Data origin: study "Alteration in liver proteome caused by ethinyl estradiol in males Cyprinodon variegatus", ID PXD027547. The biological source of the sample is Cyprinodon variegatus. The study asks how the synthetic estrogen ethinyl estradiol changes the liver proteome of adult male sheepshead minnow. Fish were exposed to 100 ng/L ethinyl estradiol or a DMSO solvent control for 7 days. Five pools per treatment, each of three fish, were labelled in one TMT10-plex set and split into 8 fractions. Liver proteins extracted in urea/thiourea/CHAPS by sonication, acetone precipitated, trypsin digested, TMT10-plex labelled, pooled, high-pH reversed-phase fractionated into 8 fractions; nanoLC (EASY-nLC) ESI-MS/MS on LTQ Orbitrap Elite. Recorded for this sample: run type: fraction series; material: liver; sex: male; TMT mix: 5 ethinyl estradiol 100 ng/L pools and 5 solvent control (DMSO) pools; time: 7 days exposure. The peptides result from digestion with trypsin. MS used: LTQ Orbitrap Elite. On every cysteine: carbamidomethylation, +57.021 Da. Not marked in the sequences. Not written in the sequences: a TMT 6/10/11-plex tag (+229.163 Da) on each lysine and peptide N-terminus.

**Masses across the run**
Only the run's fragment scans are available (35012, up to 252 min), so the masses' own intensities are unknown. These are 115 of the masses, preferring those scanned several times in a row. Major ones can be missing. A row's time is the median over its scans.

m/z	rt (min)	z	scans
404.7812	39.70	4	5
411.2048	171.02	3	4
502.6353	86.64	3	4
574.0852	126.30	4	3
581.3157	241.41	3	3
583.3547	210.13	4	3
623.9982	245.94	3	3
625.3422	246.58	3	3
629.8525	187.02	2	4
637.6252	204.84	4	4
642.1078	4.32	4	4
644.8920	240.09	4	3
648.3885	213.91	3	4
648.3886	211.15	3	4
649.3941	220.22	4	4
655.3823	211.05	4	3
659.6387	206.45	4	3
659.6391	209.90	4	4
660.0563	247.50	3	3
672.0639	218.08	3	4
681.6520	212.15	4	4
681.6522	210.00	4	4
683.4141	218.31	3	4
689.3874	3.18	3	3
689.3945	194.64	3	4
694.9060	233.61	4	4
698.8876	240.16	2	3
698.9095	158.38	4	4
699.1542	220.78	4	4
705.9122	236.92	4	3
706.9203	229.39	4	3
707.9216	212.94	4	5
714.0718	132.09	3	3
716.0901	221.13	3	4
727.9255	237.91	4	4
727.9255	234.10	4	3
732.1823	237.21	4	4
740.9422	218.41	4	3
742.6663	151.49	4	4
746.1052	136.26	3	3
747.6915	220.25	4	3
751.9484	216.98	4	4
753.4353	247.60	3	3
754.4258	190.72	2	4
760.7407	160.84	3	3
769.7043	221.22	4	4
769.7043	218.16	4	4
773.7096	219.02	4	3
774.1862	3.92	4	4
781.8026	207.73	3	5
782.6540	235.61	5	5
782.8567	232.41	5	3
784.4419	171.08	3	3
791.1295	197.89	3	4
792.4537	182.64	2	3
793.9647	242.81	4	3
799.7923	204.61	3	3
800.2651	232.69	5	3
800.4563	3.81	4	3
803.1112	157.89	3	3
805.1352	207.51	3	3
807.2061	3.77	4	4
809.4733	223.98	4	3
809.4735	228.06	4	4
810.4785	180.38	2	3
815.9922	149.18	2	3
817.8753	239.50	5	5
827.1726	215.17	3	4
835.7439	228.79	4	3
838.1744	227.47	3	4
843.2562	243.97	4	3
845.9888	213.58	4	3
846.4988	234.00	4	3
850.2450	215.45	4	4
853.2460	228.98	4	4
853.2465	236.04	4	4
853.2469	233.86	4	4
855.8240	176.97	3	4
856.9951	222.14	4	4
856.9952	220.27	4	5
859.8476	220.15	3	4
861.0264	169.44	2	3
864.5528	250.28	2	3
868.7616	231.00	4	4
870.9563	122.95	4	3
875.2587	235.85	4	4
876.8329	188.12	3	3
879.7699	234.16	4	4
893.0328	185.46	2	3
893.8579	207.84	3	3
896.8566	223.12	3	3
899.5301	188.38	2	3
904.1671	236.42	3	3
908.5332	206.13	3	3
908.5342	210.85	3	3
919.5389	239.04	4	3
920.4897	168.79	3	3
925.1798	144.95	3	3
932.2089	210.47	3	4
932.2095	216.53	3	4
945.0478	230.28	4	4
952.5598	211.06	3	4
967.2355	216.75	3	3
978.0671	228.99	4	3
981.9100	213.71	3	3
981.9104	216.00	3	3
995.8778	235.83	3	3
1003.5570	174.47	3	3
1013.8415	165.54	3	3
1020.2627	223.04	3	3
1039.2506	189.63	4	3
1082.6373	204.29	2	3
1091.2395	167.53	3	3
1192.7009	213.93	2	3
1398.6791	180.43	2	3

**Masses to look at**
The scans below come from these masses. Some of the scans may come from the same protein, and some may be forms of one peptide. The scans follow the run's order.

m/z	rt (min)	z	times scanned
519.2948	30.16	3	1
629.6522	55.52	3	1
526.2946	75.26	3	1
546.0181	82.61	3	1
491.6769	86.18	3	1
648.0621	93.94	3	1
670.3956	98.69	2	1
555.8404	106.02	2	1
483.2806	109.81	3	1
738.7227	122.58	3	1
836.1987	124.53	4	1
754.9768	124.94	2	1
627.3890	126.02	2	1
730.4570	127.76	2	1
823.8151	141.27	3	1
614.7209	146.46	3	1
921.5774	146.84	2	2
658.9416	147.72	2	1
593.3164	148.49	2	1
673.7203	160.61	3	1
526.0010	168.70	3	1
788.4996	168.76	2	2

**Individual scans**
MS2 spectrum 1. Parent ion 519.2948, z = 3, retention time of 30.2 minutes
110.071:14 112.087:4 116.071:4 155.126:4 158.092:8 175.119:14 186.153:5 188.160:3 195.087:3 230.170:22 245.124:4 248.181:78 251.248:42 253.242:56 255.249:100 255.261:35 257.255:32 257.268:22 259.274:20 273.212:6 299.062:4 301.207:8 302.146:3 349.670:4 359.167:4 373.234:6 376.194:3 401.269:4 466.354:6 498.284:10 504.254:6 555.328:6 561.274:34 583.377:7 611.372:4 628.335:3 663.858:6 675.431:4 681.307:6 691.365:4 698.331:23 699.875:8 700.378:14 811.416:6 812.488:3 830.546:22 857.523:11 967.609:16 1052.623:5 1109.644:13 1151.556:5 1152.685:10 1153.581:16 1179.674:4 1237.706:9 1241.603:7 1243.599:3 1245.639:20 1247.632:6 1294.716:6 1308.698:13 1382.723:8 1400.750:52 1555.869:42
Assignments: imm H = 110.071, imm R-NH3 = 112.087, y1-NH3 = 158.092, y1 = 175.119, intact tag = 230.170, y2-NH3 = 245.124, a1 = 273.212, b1 = 301.207, y3-NH3 = 302.146, b6²⁺ = 555.328, y9²⁺ = 628.335, b6 = 1109.644, b7 = 1237.706, b8 = 1294.716, p = 1555.869
Hits:
- ADKAQHQGSR (45%)
From: Complement component C9 (A0A3Q2C6D0), if the peptide is right

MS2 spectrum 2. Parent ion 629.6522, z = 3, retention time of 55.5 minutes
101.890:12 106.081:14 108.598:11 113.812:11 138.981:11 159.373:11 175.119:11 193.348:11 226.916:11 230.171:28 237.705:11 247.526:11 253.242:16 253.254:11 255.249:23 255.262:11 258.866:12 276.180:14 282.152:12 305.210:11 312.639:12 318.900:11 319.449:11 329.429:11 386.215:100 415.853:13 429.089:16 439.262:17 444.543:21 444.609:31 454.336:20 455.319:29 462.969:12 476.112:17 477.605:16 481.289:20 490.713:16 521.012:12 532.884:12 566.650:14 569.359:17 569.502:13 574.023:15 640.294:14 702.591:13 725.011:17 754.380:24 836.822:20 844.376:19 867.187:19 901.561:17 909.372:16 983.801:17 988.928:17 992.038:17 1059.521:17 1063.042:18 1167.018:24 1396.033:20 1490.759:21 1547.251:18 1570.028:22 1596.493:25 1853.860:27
Assignments: none
Hits: none found

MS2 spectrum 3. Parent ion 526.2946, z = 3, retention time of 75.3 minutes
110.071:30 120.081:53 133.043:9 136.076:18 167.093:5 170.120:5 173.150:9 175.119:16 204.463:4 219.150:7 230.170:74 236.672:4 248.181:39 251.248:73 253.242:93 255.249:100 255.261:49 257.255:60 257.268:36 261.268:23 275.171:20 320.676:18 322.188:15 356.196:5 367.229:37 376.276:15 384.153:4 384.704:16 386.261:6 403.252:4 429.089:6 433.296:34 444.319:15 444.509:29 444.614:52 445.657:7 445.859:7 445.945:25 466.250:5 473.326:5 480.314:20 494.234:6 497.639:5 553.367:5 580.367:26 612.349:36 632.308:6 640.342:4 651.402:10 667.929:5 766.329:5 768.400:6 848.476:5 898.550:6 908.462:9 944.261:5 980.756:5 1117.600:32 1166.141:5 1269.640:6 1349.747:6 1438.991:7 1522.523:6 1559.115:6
Assignments: imm H = 110.071, imm F = 120.081, imm C(cam) = 133.043, intact tag = 230.170, b3²⁺ = 320.676, b4²⁺ = 356.196, b1 = 367.229, y1 = 376.276, b5²⁺ = 384.704, y2 = 433.296, b2 = 480.314, y3 = 580.367, a3 = 612.349, b3 = 640.342, y4 = 651.402, b5 = 768.400, y7-H2O = 848.476, b7-H2O = 908.462
Hits:
- HICAGASAFGK (99%)
From: Electron transfer flavoprotein subunit alpha (A0A3Q2D5N0)

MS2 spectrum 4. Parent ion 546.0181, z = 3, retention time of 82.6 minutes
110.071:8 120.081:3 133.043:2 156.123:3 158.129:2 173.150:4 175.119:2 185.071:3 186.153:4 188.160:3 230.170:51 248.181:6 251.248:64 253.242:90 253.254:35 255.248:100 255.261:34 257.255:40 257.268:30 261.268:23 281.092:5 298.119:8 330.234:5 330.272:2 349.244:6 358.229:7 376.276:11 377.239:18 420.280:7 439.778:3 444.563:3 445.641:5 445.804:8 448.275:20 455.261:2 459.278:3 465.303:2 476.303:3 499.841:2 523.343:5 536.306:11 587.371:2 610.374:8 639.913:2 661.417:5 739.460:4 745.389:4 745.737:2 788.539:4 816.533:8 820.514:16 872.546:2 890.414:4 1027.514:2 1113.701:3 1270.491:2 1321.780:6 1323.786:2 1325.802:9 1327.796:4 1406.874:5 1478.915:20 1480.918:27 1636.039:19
Assignments: imm F = 120.081, intact tag = 230.170, a1 = 330.234, b1 = 358.229, y1 = 376.276, b2 = 459.278, y2 = 523.343, y3 = 610.374, y7²⁺ = 639.913, a3 = 788.539, b3 = 816.533, y5 = 820.514, b6 = 1113.701, p = 1636.039
Hits:
- QTKPLSFK (90%)
From: peptidylprolyl isomerase (A0A3Q2E8D5)

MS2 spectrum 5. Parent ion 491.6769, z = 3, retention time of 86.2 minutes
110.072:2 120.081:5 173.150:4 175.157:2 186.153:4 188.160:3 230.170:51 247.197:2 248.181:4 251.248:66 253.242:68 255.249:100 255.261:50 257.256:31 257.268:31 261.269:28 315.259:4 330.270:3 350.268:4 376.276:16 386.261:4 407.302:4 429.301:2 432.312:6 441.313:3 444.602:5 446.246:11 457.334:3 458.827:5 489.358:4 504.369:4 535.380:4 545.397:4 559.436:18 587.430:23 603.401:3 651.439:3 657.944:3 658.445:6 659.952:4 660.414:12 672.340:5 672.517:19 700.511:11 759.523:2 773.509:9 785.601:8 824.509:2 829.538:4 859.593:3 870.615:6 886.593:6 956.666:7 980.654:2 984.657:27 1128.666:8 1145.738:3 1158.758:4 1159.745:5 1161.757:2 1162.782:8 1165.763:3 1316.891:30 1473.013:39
Assignments: intact tag = 230.170, y1 = 376.276, b3²⁺ = 407.302, y2 = 489.358, a1 = 559.436, b1 = 587.430, y3 = 603.401, y4 = 660.414, a2 = 672.517, b2 = 700.511, y5 = 773.509, a3 = 785.601, b4 = 870.615, y6 = 886.593, a5 = 956.666, b5 = 984.657, p = 1473.013
Hits:
- KLLGNIK (70%)
- KILGNIK (30%)
Mass alone cannot separate the I and L versions.
From: peptidylprolyl isomerase (A0A3Q2E8D5)

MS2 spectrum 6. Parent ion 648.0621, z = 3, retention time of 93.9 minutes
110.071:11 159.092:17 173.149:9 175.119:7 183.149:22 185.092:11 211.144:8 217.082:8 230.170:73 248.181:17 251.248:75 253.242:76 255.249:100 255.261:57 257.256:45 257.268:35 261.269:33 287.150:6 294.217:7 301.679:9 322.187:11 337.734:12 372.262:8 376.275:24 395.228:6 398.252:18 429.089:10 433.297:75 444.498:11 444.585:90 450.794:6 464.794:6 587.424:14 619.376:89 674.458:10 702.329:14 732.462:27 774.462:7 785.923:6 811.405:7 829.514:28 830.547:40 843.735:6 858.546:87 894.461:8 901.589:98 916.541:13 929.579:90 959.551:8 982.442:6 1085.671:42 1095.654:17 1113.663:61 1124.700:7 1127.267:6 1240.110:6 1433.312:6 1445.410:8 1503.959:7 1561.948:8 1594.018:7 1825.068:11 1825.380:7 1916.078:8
Assignments: imm W = 159.092, intact tag = 230.170, b1²⁺ = 294.217, y3-NH3²⁺ = 301.679, b2²⁺ = 337.734, y1 = 376.275, int PSPL = 395.228, y2 = 433.297, b1 = 587.424, y3 = 619.376, b2 = 674.458, y4 = 732.462, y5 = 829.514, a4 = 830.547, b4 = 858.546, a5 = 901.589, y6 = 916.541, b5 = 929.579, a7 = 1085.671, b7-H2O = 1095.654, b7 = 1113.663
Hits:
- KSPSAPSPLWGK (99%)
From: Dol-P-Man:Man(5)GlcNAc(2)-PP-Dol alpha-1,3-mannosyltransferase (A0A3Q2DE59)

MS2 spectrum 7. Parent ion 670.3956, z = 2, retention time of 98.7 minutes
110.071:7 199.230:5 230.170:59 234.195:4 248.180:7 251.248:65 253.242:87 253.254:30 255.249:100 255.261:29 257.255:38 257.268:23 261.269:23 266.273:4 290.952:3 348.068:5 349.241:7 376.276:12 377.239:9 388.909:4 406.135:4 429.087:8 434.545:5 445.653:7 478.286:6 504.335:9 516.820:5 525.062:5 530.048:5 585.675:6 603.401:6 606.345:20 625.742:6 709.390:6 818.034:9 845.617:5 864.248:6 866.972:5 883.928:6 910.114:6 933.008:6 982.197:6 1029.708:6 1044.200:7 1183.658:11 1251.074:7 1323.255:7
Assignments: intact tag = 230.170, a1 = 349.241, y1 = 376.276, b1 = 377.239, b2 = 478.286, y2 = 504.335, y3 = 603.401, b3 = 606.345
Hits:
- FTQMVQK (90%)
From: Mitochondrial import inner membrane translocase subunit (A0A3Q2DRZ1)

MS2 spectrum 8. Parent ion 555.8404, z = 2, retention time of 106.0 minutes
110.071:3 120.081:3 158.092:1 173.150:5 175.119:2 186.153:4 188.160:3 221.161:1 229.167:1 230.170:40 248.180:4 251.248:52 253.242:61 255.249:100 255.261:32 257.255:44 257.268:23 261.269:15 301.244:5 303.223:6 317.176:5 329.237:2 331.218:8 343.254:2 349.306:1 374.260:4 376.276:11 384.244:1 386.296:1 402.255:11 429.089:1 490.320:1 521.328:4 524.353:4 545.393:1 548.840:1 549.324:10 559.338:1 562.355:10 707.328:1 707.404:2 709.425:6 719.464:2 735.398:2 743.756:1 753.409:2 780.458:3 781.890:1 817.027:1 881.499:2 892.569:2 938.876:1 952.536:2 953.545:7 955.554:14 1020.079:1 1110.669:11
Assignments: none
Hits: unassigned

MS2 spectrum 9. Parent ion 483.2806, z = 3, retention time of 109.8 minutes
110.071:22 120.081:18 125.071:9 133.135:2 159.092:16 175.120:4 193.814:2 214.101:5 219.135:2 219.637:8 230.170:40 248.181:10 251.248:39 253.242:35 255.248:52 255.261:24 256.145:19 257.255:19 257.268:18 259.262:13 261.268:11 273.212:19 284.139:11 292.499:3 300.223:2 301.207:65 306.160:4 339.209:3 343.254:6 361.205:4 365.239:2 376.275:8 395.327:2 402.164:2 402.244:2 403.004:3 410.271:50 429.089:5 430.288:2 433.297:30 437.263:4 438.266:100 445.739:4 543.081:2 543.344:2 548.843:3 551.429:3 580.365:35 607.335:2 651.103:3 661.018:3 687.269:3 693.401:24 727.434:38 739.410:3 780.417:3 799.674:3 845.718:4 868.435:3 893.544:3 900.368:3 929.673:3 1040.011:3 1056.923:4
Assignments: imm H = 110.071, imm F = 120.081, imm W = 159.092, b2²⁺ = 219.637, intact tag = 230.170, int PW-CO = 256.145, a1 = 273.212, int PW = 284.139, b1 = 301.207, b4²⁺ = 361.205, y1 = 376.275, a2 = 410.271, y2 = 433.297, b2 = 438.266, y3 = 580.365, y4 = 727.434
Hits:
- AHPWFFGK (99%)
From: Growth factor receptor-bound protein 2b (A0A3Q2FSP2)

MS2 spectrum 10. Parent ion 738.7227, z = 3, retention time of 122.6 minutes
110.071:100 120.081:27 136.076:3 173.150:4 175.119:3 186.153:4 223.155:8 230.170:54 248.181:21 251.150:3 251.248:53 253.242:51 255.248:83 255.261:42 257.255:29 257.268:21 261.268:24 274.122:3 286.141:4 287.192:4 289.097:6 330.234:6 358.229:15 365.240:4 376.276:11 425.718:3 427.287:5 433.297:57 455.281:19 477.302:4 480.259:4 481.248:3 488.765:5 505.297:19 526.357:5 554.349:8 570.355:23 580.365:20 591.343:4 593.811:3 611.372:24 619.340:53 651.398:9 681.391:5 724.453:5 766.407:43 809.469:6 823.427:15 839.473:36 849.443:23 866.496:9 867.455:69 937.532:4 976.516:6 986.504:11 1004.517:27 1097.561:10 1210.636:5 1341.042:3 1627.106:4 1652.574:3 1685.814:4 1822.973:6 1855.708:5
Relative to scan 3, this peptide measures about 637.28 Da heavier. Shared peaks include scan 3's y1, y2, y3 and y4. Shifted by that mass: that scan's b1 to 1004.517 (b6 here).
Assignments: imm H = 110.071, imm F = 120.081, int HI-CO = 223.155, intact tag = 230.170, int HI = 251.150, int IC = 274.122, int CAG = 289.097, a1 = 330.234, b1 = 358.229, y1 = 376.276, y2 = 433.297, a2 = 477.302, b2 = 505.297, y3 = 580.365, a3 = 591.343, b3 = 619.340, y4 = 651.398, b4 = 766.407, y6 = 809.469, b5-H2O = 849.443, y7 = 866.496, b5 = 867.455, y8 = 937.532, a6 = 976.516, b6-H2O = 986.504, b6 = 1004.517, y9 = 1097.561, y10 = 1210.636
Hits:
- QFNFTHICAGASAFGK (99%)
From: Electron transfer flavoprotein subunit alpha (A0A3Q2D5N0)

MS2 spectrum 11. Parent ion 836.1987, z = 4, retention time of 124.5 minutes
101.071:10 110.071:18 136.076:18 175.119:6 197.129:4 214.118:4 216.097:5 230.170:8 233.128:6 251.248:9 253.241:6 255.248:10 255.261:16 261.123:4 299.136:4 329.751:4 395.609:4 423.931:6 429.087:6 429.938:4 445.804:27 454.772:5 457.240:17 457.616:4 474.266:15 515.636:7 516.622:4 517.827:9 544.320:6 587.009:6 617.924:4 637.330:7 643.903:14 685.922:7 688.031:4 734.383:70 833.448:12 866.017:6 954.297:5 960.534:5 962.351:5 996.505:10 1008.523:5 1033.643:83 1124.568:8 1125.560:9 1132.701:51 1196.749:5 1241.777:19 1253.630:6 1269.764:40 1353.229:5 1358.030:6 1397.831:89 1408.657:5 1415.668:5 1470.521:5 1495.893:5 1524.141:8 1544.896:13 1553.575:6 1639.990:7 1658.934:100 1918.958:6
Assignments: imm Q = 101.071, imm H = 110.071, imm Y = 136.076, y1 = 175.119, int VP = 197.129, int NV = 214.118, int SQ = 216.097, intact tag = 230.170, int PY-CO = 233.128, int PY = 261.123, b7³⁺ = 423.931, y4-NH3 = 457.240, y4 = 474.266, b9³⁺ = 515.636, y5 = 637.330, y6 = 734.383, y7 = 833.448, y8 = 996.505, b5 = 1033.643, y9 = 1124.568, b6 = 1132.701, a7 = 1241.777, b7 = 1269.764, b20²⁺ = 1353.229, b8 = 1397.831, b9 = 1544.896, b10 = 1658.934
Hits:
- KFLADVHQFNVSGTSQQYVPYPTTR (99%)
From: NADH dehydrogenase [ubiquinone] 1 alpha subcomplex subunit 12 (A0A3Q2D3J7)

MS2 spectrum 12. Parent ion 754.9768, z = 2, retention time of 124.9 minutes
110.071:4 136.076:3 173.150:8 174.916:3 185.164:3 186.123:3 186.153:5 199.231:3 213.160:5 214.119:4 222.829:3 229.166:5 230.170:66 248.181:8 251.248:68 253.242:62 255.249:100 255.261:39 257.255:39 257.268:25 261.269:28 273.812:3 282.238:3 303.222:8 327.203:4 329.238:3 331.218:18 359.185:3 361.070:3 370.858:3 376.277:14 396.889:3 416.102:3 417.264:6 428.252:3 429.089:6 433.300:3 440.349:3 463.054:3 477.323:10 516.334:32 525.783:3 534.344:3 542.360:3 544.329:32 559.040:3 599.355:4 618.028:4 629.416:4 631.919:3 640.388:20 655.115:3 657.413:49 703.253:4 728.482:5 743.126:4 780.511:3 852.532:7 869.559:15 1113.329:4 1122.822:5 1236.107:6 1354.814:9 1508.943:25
Assignments: imm Y = 136.076, intact tag = 230.170, a1 = 303.222, int NVL = 327.203, b1 = 331.218, y1 = 376.277, a2 = 417.264, y2 = 477.323, a3 = 516.334, b3 = 544.329, a4 = 629.416, y3 = 640.388, b4 = 657.413, y5 = 852.532, b6 = 869.559, p = 1508.943
Hits:
- TNVLVLYTK (99%)
From: Protein disulfide-isomerase A5 (A0A3Q2DAV5)

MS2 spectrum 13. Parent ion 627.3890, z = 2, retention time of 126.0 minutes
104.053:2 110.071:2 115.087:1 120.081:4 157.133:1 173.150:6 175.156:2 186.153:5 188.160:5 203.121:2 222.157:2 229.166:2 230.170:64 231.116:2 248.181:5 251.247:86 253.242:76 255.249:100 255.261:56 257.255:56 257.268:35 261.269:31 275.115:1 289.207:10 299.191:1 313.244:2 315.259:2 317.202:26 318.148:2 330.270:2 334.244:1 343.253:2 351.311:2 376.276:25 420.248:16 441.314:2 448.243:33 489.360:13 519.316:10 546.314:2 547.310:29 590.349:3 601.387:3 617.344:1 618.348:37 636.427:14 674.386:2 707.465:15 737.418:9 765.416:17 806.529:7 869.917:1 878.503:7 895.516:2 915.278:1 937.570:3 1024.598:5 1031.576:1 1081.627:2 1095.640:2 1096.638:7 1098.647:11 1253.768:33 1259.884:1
Assignments: imm M = 104.053, imm F = 120.081, intact tag = 230.170, a1 = 289.207, b1 = 317.202, y1 = 376.276, a2 = 420.248, b2 = 448.243, y2 = 489.360, a3 = 519.316, b3 = 547.310, a4 = 590.349, b4 = 618.348, y3 = 636.427, y4 = 707.465, a5 = 737.418, b5 = 765.416, y5 = 806.529, b6 = 878.503, y6 = 937.570, p = 1253.768
Hits:
- SMVAFLK (99%)
From: Protein disulfide-isomerase A5 (A0A3Q2DAV5)

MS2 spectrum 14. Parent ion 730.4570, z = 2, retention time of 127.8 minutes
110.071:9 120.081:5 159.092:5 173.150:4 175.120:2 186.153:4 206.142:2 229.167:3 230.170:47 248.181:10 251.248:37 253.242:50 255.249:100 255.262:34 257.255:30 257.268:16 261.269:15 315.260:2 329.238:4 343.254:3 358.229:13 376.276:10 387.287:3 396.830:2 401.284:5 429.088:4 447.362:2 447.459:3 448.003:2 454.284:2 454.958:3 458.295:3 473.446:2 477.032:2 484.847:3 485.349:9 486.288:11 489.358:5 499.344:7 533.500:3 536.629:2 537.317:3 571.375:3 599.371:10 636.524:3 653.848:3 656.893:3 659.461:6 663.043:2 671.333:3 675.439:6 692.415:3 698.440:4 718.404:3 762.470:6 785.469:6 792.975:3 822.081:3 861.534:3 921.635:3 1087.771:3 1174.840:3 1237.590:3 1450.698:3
Assignments: imm W = 159.092, intact tag = 230.170, b1 = 358.229, y1 = 376.276, a2 = 458.295, b2 = 486.288, y2 = 489.358, a3 = 571.375, b3 = 599.371, y3 = 675.439, b4 = 698.440, y4 = 762.470, b5 = 785.469, y5 = 861.534
Hits:
- QQLVSWIK (90%)
From: Proteasome assembly chaperone 2 (A0A3Q2CGA1)

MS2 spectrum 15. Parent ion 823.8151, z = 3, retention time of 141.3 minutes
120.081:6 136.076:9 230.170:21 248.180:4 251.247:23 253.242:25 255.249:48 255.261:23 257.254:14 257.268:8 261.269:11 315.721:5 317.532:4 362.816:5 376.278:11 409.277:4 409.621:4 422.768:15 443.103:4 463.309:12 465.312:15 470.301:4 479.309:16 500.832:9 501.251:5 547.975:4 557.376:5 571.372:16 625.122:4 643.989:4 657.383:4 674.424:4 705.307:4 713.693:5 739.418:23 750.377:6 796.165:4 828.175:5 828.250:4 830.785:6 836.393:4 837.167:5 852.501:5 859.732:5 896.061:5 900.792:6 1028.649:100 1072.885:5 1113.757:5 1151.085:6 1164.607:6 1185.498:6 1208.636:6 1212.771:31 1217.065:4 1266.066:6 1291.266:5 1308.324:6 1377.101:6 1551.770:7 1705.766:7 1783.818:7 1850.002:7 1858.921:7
Assignments: imm F = 120.081, imm Y = 136.076, intact tag = 230.170, y1 = 376.278, b3²⁺ = 422.768, y2 = 463.309, b4-H2O²⁺ = 470.301, b4²⁺ = 479.309, b6²⁺ = 571.372, y4 = 739.418, y5 = 852.501, b5 = 1028.649, b7 = 1212.771
Hits:
- KEQLAIAYNQLFESK (99%)
From: peptidylprolyl isomerase (A0A3Q2E8D5)

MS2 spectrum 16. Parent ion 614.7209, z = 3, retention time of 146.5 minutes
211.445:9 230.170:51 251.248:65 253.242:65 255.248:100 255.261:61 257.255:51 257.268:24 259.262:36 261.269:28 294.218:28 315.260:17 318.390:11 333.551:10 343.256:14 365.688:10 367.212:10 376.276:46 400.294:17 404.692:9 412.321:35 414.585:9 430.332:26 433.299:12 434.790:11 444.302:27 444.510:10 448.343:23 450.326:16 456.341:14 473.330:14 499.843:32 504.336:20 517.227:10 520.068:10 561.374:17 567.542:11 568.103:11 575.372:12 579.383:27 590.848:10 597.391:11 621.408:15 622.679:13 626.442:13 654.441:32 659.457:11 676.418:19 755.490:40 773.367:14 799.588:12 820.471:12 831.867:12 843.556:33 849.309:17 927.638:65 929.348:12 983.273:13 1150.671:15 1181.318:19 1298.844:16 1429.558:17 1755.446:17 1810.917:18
Assignments: intact tag = 230.170, a1 = 315.260, b1 = 343.256, y1 = 376.276, y2 = 433.299, b2 = 444.302, y3 = 504.336, y4 = 575.372, a4 = 626.442, b4 = 654.441, y5 = 676.418, b5 = 755.490
Hits:
- LTPITLNAITAAGK (99%)
From: Electron transfer flavoprotein subunit alpha (A0A3Q2D5N0)

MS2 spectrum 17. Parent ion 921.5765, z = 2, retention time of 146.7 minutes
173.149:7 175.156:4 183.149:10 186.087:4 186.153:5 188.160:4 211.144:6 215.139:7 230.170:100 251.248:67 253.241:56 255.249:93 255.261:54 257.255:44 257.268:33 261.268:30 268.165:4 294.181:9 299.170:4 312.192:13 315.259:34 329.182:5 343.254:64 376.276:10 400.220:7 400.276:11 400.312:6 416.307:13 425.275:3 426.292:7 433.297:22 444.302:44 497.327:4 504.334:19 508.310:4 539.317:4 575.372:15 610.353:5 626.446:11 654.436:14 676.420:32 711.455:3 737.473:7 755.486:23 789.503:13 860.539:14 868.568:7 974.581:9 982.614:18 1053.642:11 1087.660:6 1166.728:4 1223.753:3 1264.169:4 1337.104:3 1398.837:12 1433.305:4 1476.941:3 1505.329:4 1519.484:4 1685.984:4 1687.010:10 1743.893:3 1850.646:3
The same neutral mass as scan 16, in a different charge state and at about the same time. Recurring here: scan 16's b2, b4, b5, y1, y2, y3, y4 and y5.
Assignments: intact tag = 230.170, int TPI-H2O = 294.181, int LNA = 299.170, int TPI = 312.192, a1 = 315.259, int TLN = 329.182, b1 = 343.254, y1 = 376.276, int TLNA = 400.220, a2 = 416.307, int PITL = 425.275, b2-H2O = 426.292, y2 = 433.297, b2 = 444.302, y3 = 504.334, int PITLN = 539.317, y4 = 575.372, int PITLNA = 610.353, a4 = 626.446, b4 = 654.436, y5 = 676.420, b5-H2O = 737.473, b5 = 755.486, y6 = 789.503, y7 = 860.539, b6 = 868.568, y8 = 974.581, b7 = 982.614, b8 = 1053.642, y9 = 1087.660, b9 = 1166.728
Hits:
- LTPITLNAITAAGK (99%)
From: Electron transfer flavoprotein subunit alpha (A0A3Q2D5N0)

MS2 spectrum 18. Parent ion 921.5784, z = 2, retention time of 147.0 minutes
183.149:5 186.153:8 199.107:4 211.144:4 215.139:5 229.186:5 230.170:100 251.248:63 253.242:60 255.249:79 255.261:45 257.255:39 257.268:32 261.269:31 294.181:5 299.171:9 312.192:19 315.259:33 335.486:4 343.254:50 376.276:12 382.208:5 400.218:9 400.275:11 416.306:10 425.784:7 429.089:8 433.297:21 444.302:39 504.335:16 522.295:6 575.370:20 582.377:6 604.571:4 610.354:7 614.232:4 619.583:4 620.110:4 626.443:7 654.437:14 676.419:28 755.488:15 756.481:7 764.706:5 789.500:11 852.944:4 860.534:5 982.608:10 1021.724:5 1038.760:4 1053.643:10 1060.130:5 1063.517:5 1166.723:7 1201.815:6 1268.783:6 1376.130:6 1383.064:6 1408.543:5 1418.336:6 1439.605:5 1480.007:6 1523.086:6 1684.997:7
The same neutral mass as scan 16, in a different charge state. The peaks in common include scan 16's b2, b4, b5, y1, y2, y3, y4 and y5.
Assignments: intact tag = 230.170, int TPI-H2O = 294.181, int LNA = 299.171, int TPI = 312.192, a1 = 315.259, b1 = 343.254, y1 = 376.276, int TLNA = 400.218, a2 = 416.306, y2 = 433.297, b2 = 444.302, y3 = 504.335, y4 = 575.370, int PITLNA = 610.354, a4 = 626.443, b4 = 654.437, y5 = 676.419, b5 = 755.488, y6 = 789.500, y7 = 860.534, b7 = 982.608, b8 = 1053.643, b9 = 1166.723
Hits:
- LTPITLNAITAAGK (99%)
From: Electron transfer flavoprotein subunit alpha (A0A3Q2D5N0)

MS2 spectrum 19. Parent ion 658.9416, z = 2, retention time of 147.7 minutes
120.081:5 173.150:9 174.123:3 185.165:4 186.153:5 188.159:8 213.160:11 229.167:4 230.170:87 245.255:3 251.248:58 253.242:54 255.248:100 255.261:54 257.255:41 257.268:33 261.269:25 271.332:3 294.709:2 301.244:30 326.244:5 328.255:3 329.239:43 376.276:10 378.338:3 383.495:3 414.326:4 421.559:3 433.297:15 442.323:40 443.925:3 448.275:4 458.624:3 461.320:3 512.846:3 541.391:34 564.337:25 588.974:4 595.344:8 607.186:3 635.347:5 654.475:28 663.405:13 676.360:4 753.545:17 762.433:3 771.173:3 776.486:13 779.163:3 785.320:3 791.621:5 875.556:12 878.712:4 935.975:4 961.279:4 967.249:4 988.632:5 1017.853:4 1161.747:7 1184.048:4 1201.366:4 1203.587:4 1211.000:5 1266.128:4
Assignments: intact tag = 230.170, a1 = 301.244, int LVL = 326.244, b1 = 329.239, y1 = 376.276, a2 = 414.326, y2 = 433.297, b2 = 442.323, b3 = 541.391, y3 = 564.337, b4 = 654.475, y4 = 663.405, b5 = 753.545, y5 = 776.486, y6 = 875.556
Hits:
- VLVLVMGK (99%)
From: Profilin (A0A3Q2CN37)

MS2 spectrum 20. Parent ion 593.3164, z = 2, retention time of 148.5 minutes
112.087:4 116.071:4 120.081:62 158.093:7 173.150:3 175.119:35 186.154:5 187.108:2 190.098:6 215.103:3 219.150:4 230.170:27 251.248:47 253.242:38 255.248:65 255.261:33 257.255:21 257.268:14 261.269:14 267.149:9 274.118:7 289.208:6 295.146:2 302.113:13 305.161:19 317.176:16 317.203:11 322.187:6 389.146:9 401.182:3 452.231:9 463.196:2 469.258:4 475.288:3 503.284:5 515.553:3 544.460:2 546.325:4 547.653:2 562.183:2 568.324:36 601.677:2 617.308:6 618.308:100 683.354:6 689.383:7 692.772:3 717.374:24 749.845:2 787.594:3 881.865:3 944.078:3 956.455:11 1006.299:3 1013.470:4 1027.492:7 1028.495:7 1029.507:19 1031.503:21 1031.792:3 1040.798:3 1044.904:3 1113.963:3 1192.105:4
Assignments: imm R-NH3 = 112.087, imm F = 120.081, y1-NH3 = 158.093, y1 = 175.119, int DV-CO = 187.108, int DV = 215.103, intact tag = 230.170, int FF-CO = 267.149, int WD-CO = 274.118, a1 = 289.208, int FF = 295.146, int WD = 302.113, y2-NH3 = 305.161, b1 = 317.203, y2 = 322.187, int WDV = 401.182, y3-NH3 = 452.231, y3 = 469.258, a2 = 475.288, b2 = 503.284, y4 = 568.324, b3 = 618.308, y5 = 683.354, a4 = 689.383, b4 = 717.374
Hits:
- SWDVFFR (99%)
From: 2-oxoglutarate dehydrogenase complex component E1 (A0A3Q2CMN0)

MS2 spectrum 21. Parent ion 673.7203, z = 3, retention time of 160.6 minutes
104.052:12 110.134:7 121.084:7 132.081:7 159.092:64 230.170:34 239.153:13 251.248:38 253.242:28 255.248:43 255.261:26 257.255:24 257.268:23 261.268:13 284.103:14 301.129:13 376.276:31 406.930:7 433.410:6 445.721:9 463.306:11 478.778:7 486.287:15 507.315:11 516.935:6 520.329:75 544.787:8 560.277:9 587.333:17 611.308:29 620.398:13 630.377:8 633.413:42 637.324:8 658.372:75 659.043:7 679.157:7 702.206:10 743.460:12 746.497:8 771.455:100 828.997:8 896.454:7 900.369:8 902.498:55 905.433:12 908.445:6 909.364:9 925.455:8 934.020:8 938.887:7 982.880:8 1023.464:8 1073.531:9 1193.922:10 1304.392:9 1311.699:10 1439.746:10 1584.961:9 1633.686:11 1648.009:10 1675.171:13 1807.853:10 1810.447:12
Assignments: imm M = 104.052, imm W = 159.092, intact tag = 230.170, int WN = 301.129, y1 = 376.276, y2 = 463.306, b2 = 486.287, y3 = 520.329, b3 = 587.333, a4 = 630.377, y4 = 633.413, b4 = 658.372, a5 = 743.460, y5 = 746.497, b5 = 771.455, b6 = 902.498
Hits:
- QQTALMWNALLGSK (99%)
From: Di-N-acetylchitobiase (A0A3Q2CB40)

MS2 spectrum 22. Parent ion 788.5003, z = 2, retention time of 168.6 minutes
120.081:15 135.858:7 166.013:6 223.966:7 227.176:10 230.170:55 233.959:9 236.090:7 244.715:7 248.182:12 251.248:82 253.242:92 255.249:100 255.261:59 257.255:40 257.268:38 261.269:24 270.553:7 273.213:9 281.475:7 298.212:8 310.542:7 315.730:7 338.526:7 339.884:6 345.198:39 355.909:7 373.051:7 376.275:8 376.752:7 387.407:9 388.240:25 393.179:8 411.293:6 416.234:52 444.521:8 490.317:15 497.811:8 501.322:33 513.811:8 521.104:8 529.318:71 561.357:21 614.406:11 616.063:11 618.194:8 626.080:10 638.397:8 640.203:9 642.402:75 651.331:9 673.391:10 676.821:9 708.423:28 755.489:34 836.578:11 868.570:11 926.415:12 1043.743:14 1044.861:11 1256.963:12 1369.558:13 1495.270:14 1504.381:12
Assignments: imm F = 120.081, intact tag = 230.170, int AII = 298.212, b1 = 345.198, y1 = 376.275, a2 = 388.240, int AIIL = 411.293, b2 = 416.234, y2 = 490.317, a3 = 501.322, b3 = 529.318, y3 = 561.357, a4 = 614.406, b4 = 642.402, y4 = 708.423, b5 = 755.489, b6 = 868.570
Hits:
- DAIILIFANK (99%)
From: ADP-ribosylation factor 6 (A0A3Q2D4A2)

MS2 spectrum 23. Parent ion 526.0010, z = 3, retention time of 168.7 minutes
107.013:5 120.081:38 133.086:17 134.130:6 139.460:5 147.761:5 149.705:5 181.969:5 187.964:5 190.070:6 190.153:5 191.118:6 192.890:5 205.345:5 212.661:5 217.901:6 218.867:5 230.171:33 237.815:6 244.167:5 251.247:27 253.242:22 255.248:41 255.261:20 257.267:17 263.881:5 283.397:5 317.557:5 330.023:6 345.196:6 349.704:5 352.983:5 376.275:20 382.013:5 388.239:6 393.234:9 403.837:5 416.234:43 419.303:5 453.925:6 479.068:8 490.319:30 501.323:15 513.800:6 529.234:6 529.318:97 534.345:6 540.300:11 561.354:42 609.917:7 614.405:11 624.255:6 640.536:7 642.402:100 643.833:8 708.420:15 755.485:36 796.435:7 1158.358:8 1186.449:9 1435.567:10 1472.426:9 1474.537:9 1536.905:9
The same neutral mass as scan 22, at another charge and at about the same time. Recurring here: that scan's b2, b3, b4, b5, y1, y2, y3 and y4.
Assignments: imm F = 120.081, intact tag = 230.171, b1 = 345.196, y1 = 376.275, a2 = 388.239, b2 = 416.234, y2 = 490.319, a3 = 501.323, b3 = 529.318, y3 = 561.354, a4 = 614.405, b4 = 642.402, y4 = 708.420, b5 = 755.485
Hits:
- DAIILIFANK (99%)
From: ADP-ribosylation factor 6 (A0A3Q2D4A2)

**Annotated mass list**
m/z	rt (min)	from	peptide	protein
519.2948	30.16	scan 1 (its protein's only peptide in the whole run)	ADKAQHQGSR (only a guess)	Complement component C9 (A0A3Q2C6D0), if the peptide is right (rests on one peptide)
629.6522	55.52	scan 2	not assigned	-
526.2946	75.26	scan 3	HICAGASAFGK	Electron transfer flavoprotein subunit alpha (A0A3Q2D5N0)
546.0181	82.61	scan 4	QTKPLSFK	peptidylprolyl isomerase (A0A3Q2E8D5)
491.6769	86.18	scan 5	KLLGNIK (I or L uncertain)	peptidylprolyl isomerase (A0A3Q2E8D5)
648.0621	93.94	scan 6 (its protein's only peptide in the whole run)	KSPSAPSPLWGK	Dol-P-Man:Man(5)GlcNAc(2)-PP-Dol alpha-1,3-mannosyltransferase (A0A3Q2DE59) (rests on one peptide)
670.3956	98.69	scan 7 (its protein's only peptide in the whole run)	FTQMVQK	Mitochondrial import inner membrane translocase subunit (A0A3Q2DRZ1) (rests on one peptide)
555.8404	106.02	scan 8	not assigned	-
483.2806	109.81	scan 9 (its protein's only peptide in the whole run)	AHPWFFGK	Growth factor receptor-bound protein 2b (A0A3Q2FSP2) (rests on one peptide)
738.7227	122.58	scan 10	QFNFTHICAGASAFGK	Electron transfer flavoprotein subunit alpha (A0A3Q2D5N0)
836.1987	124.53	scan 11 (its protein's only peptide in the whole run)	KFLADVHQFNVSGTSQQYVPYPTTR	NADH dehydrogenase [ubiquinone] 1 alpha subcomplex subunit 12 (A0A3Q2D3J7) (rests on one peptide)
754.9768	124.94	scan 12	TNVLVLYTK	Protein disulfide-isomerase A5 (A0A3Q2DAV5)
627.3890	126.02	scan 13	SMVAFLK	Protein disulfide-isomerase A5 (A0A3Q2DAV5)
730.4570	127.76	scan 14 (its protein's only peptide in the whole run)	QQLVSWIK	Proteasome assembly chaperone 2 (A0A3Q2CGA1) (rests on one peptide)
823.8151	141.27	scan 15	KEQLAIAYNQLFESK	peptidylprolyl isomerase (A0A3Q2E8D5)
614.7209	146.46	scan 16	LTPITLNAITAAGK	Electron transfer flavoprotein subunit alpha (A0A3Q2D5N0)
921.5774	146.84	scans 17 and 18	LTPITLNAITAAGK	Electron transfer flavoprotein subunit alpha (A0A3Q2D5N0)
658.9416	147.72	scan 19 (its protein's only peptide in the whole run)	VLVLVMGK	Profilin (A0A3Q2CN37) (rests on one peptide)
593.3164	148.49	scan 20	SWDVFFR	2-oxoglutarate dehydrogenase complex component E1 (A0A3Q2CMN0)
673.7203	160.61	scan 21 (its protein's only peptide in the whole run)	QQTALMWNALLGSK	Di-N-acetylchitobiase (A0A3Q2CB40) (rests on one peptide)
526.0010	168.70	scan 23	DAIILIFANK	ADP-ribosylation factor 6 (A0A3Q2D4A2)
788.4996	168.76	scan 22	DAIILIFANK	ADP-ribosylation factor 6 (A0A3Q2D4A2)

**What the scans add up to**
- Scans 3, 10, 16, 17 and 18: 3 peptides of Electron transfer flavoprotein subunit alpha (A0A3Q2D5N0). These scans cover residues 75-88 and 144-159 of its 374 residues.
- Scans 4, 5 and 15: 3 peptides of peptidylprolyl isomerase (A0A3Q2E8D5). These scans cover residues 41-47, 55-69 and 155-162 of its 221 residues.
- Scans 12 and 13: 2 peptides of Protein disulfide-isomerase A5 (A0A3Q2DAV5). These scans cover residues 54-62 and 137-143 of its 323 residues.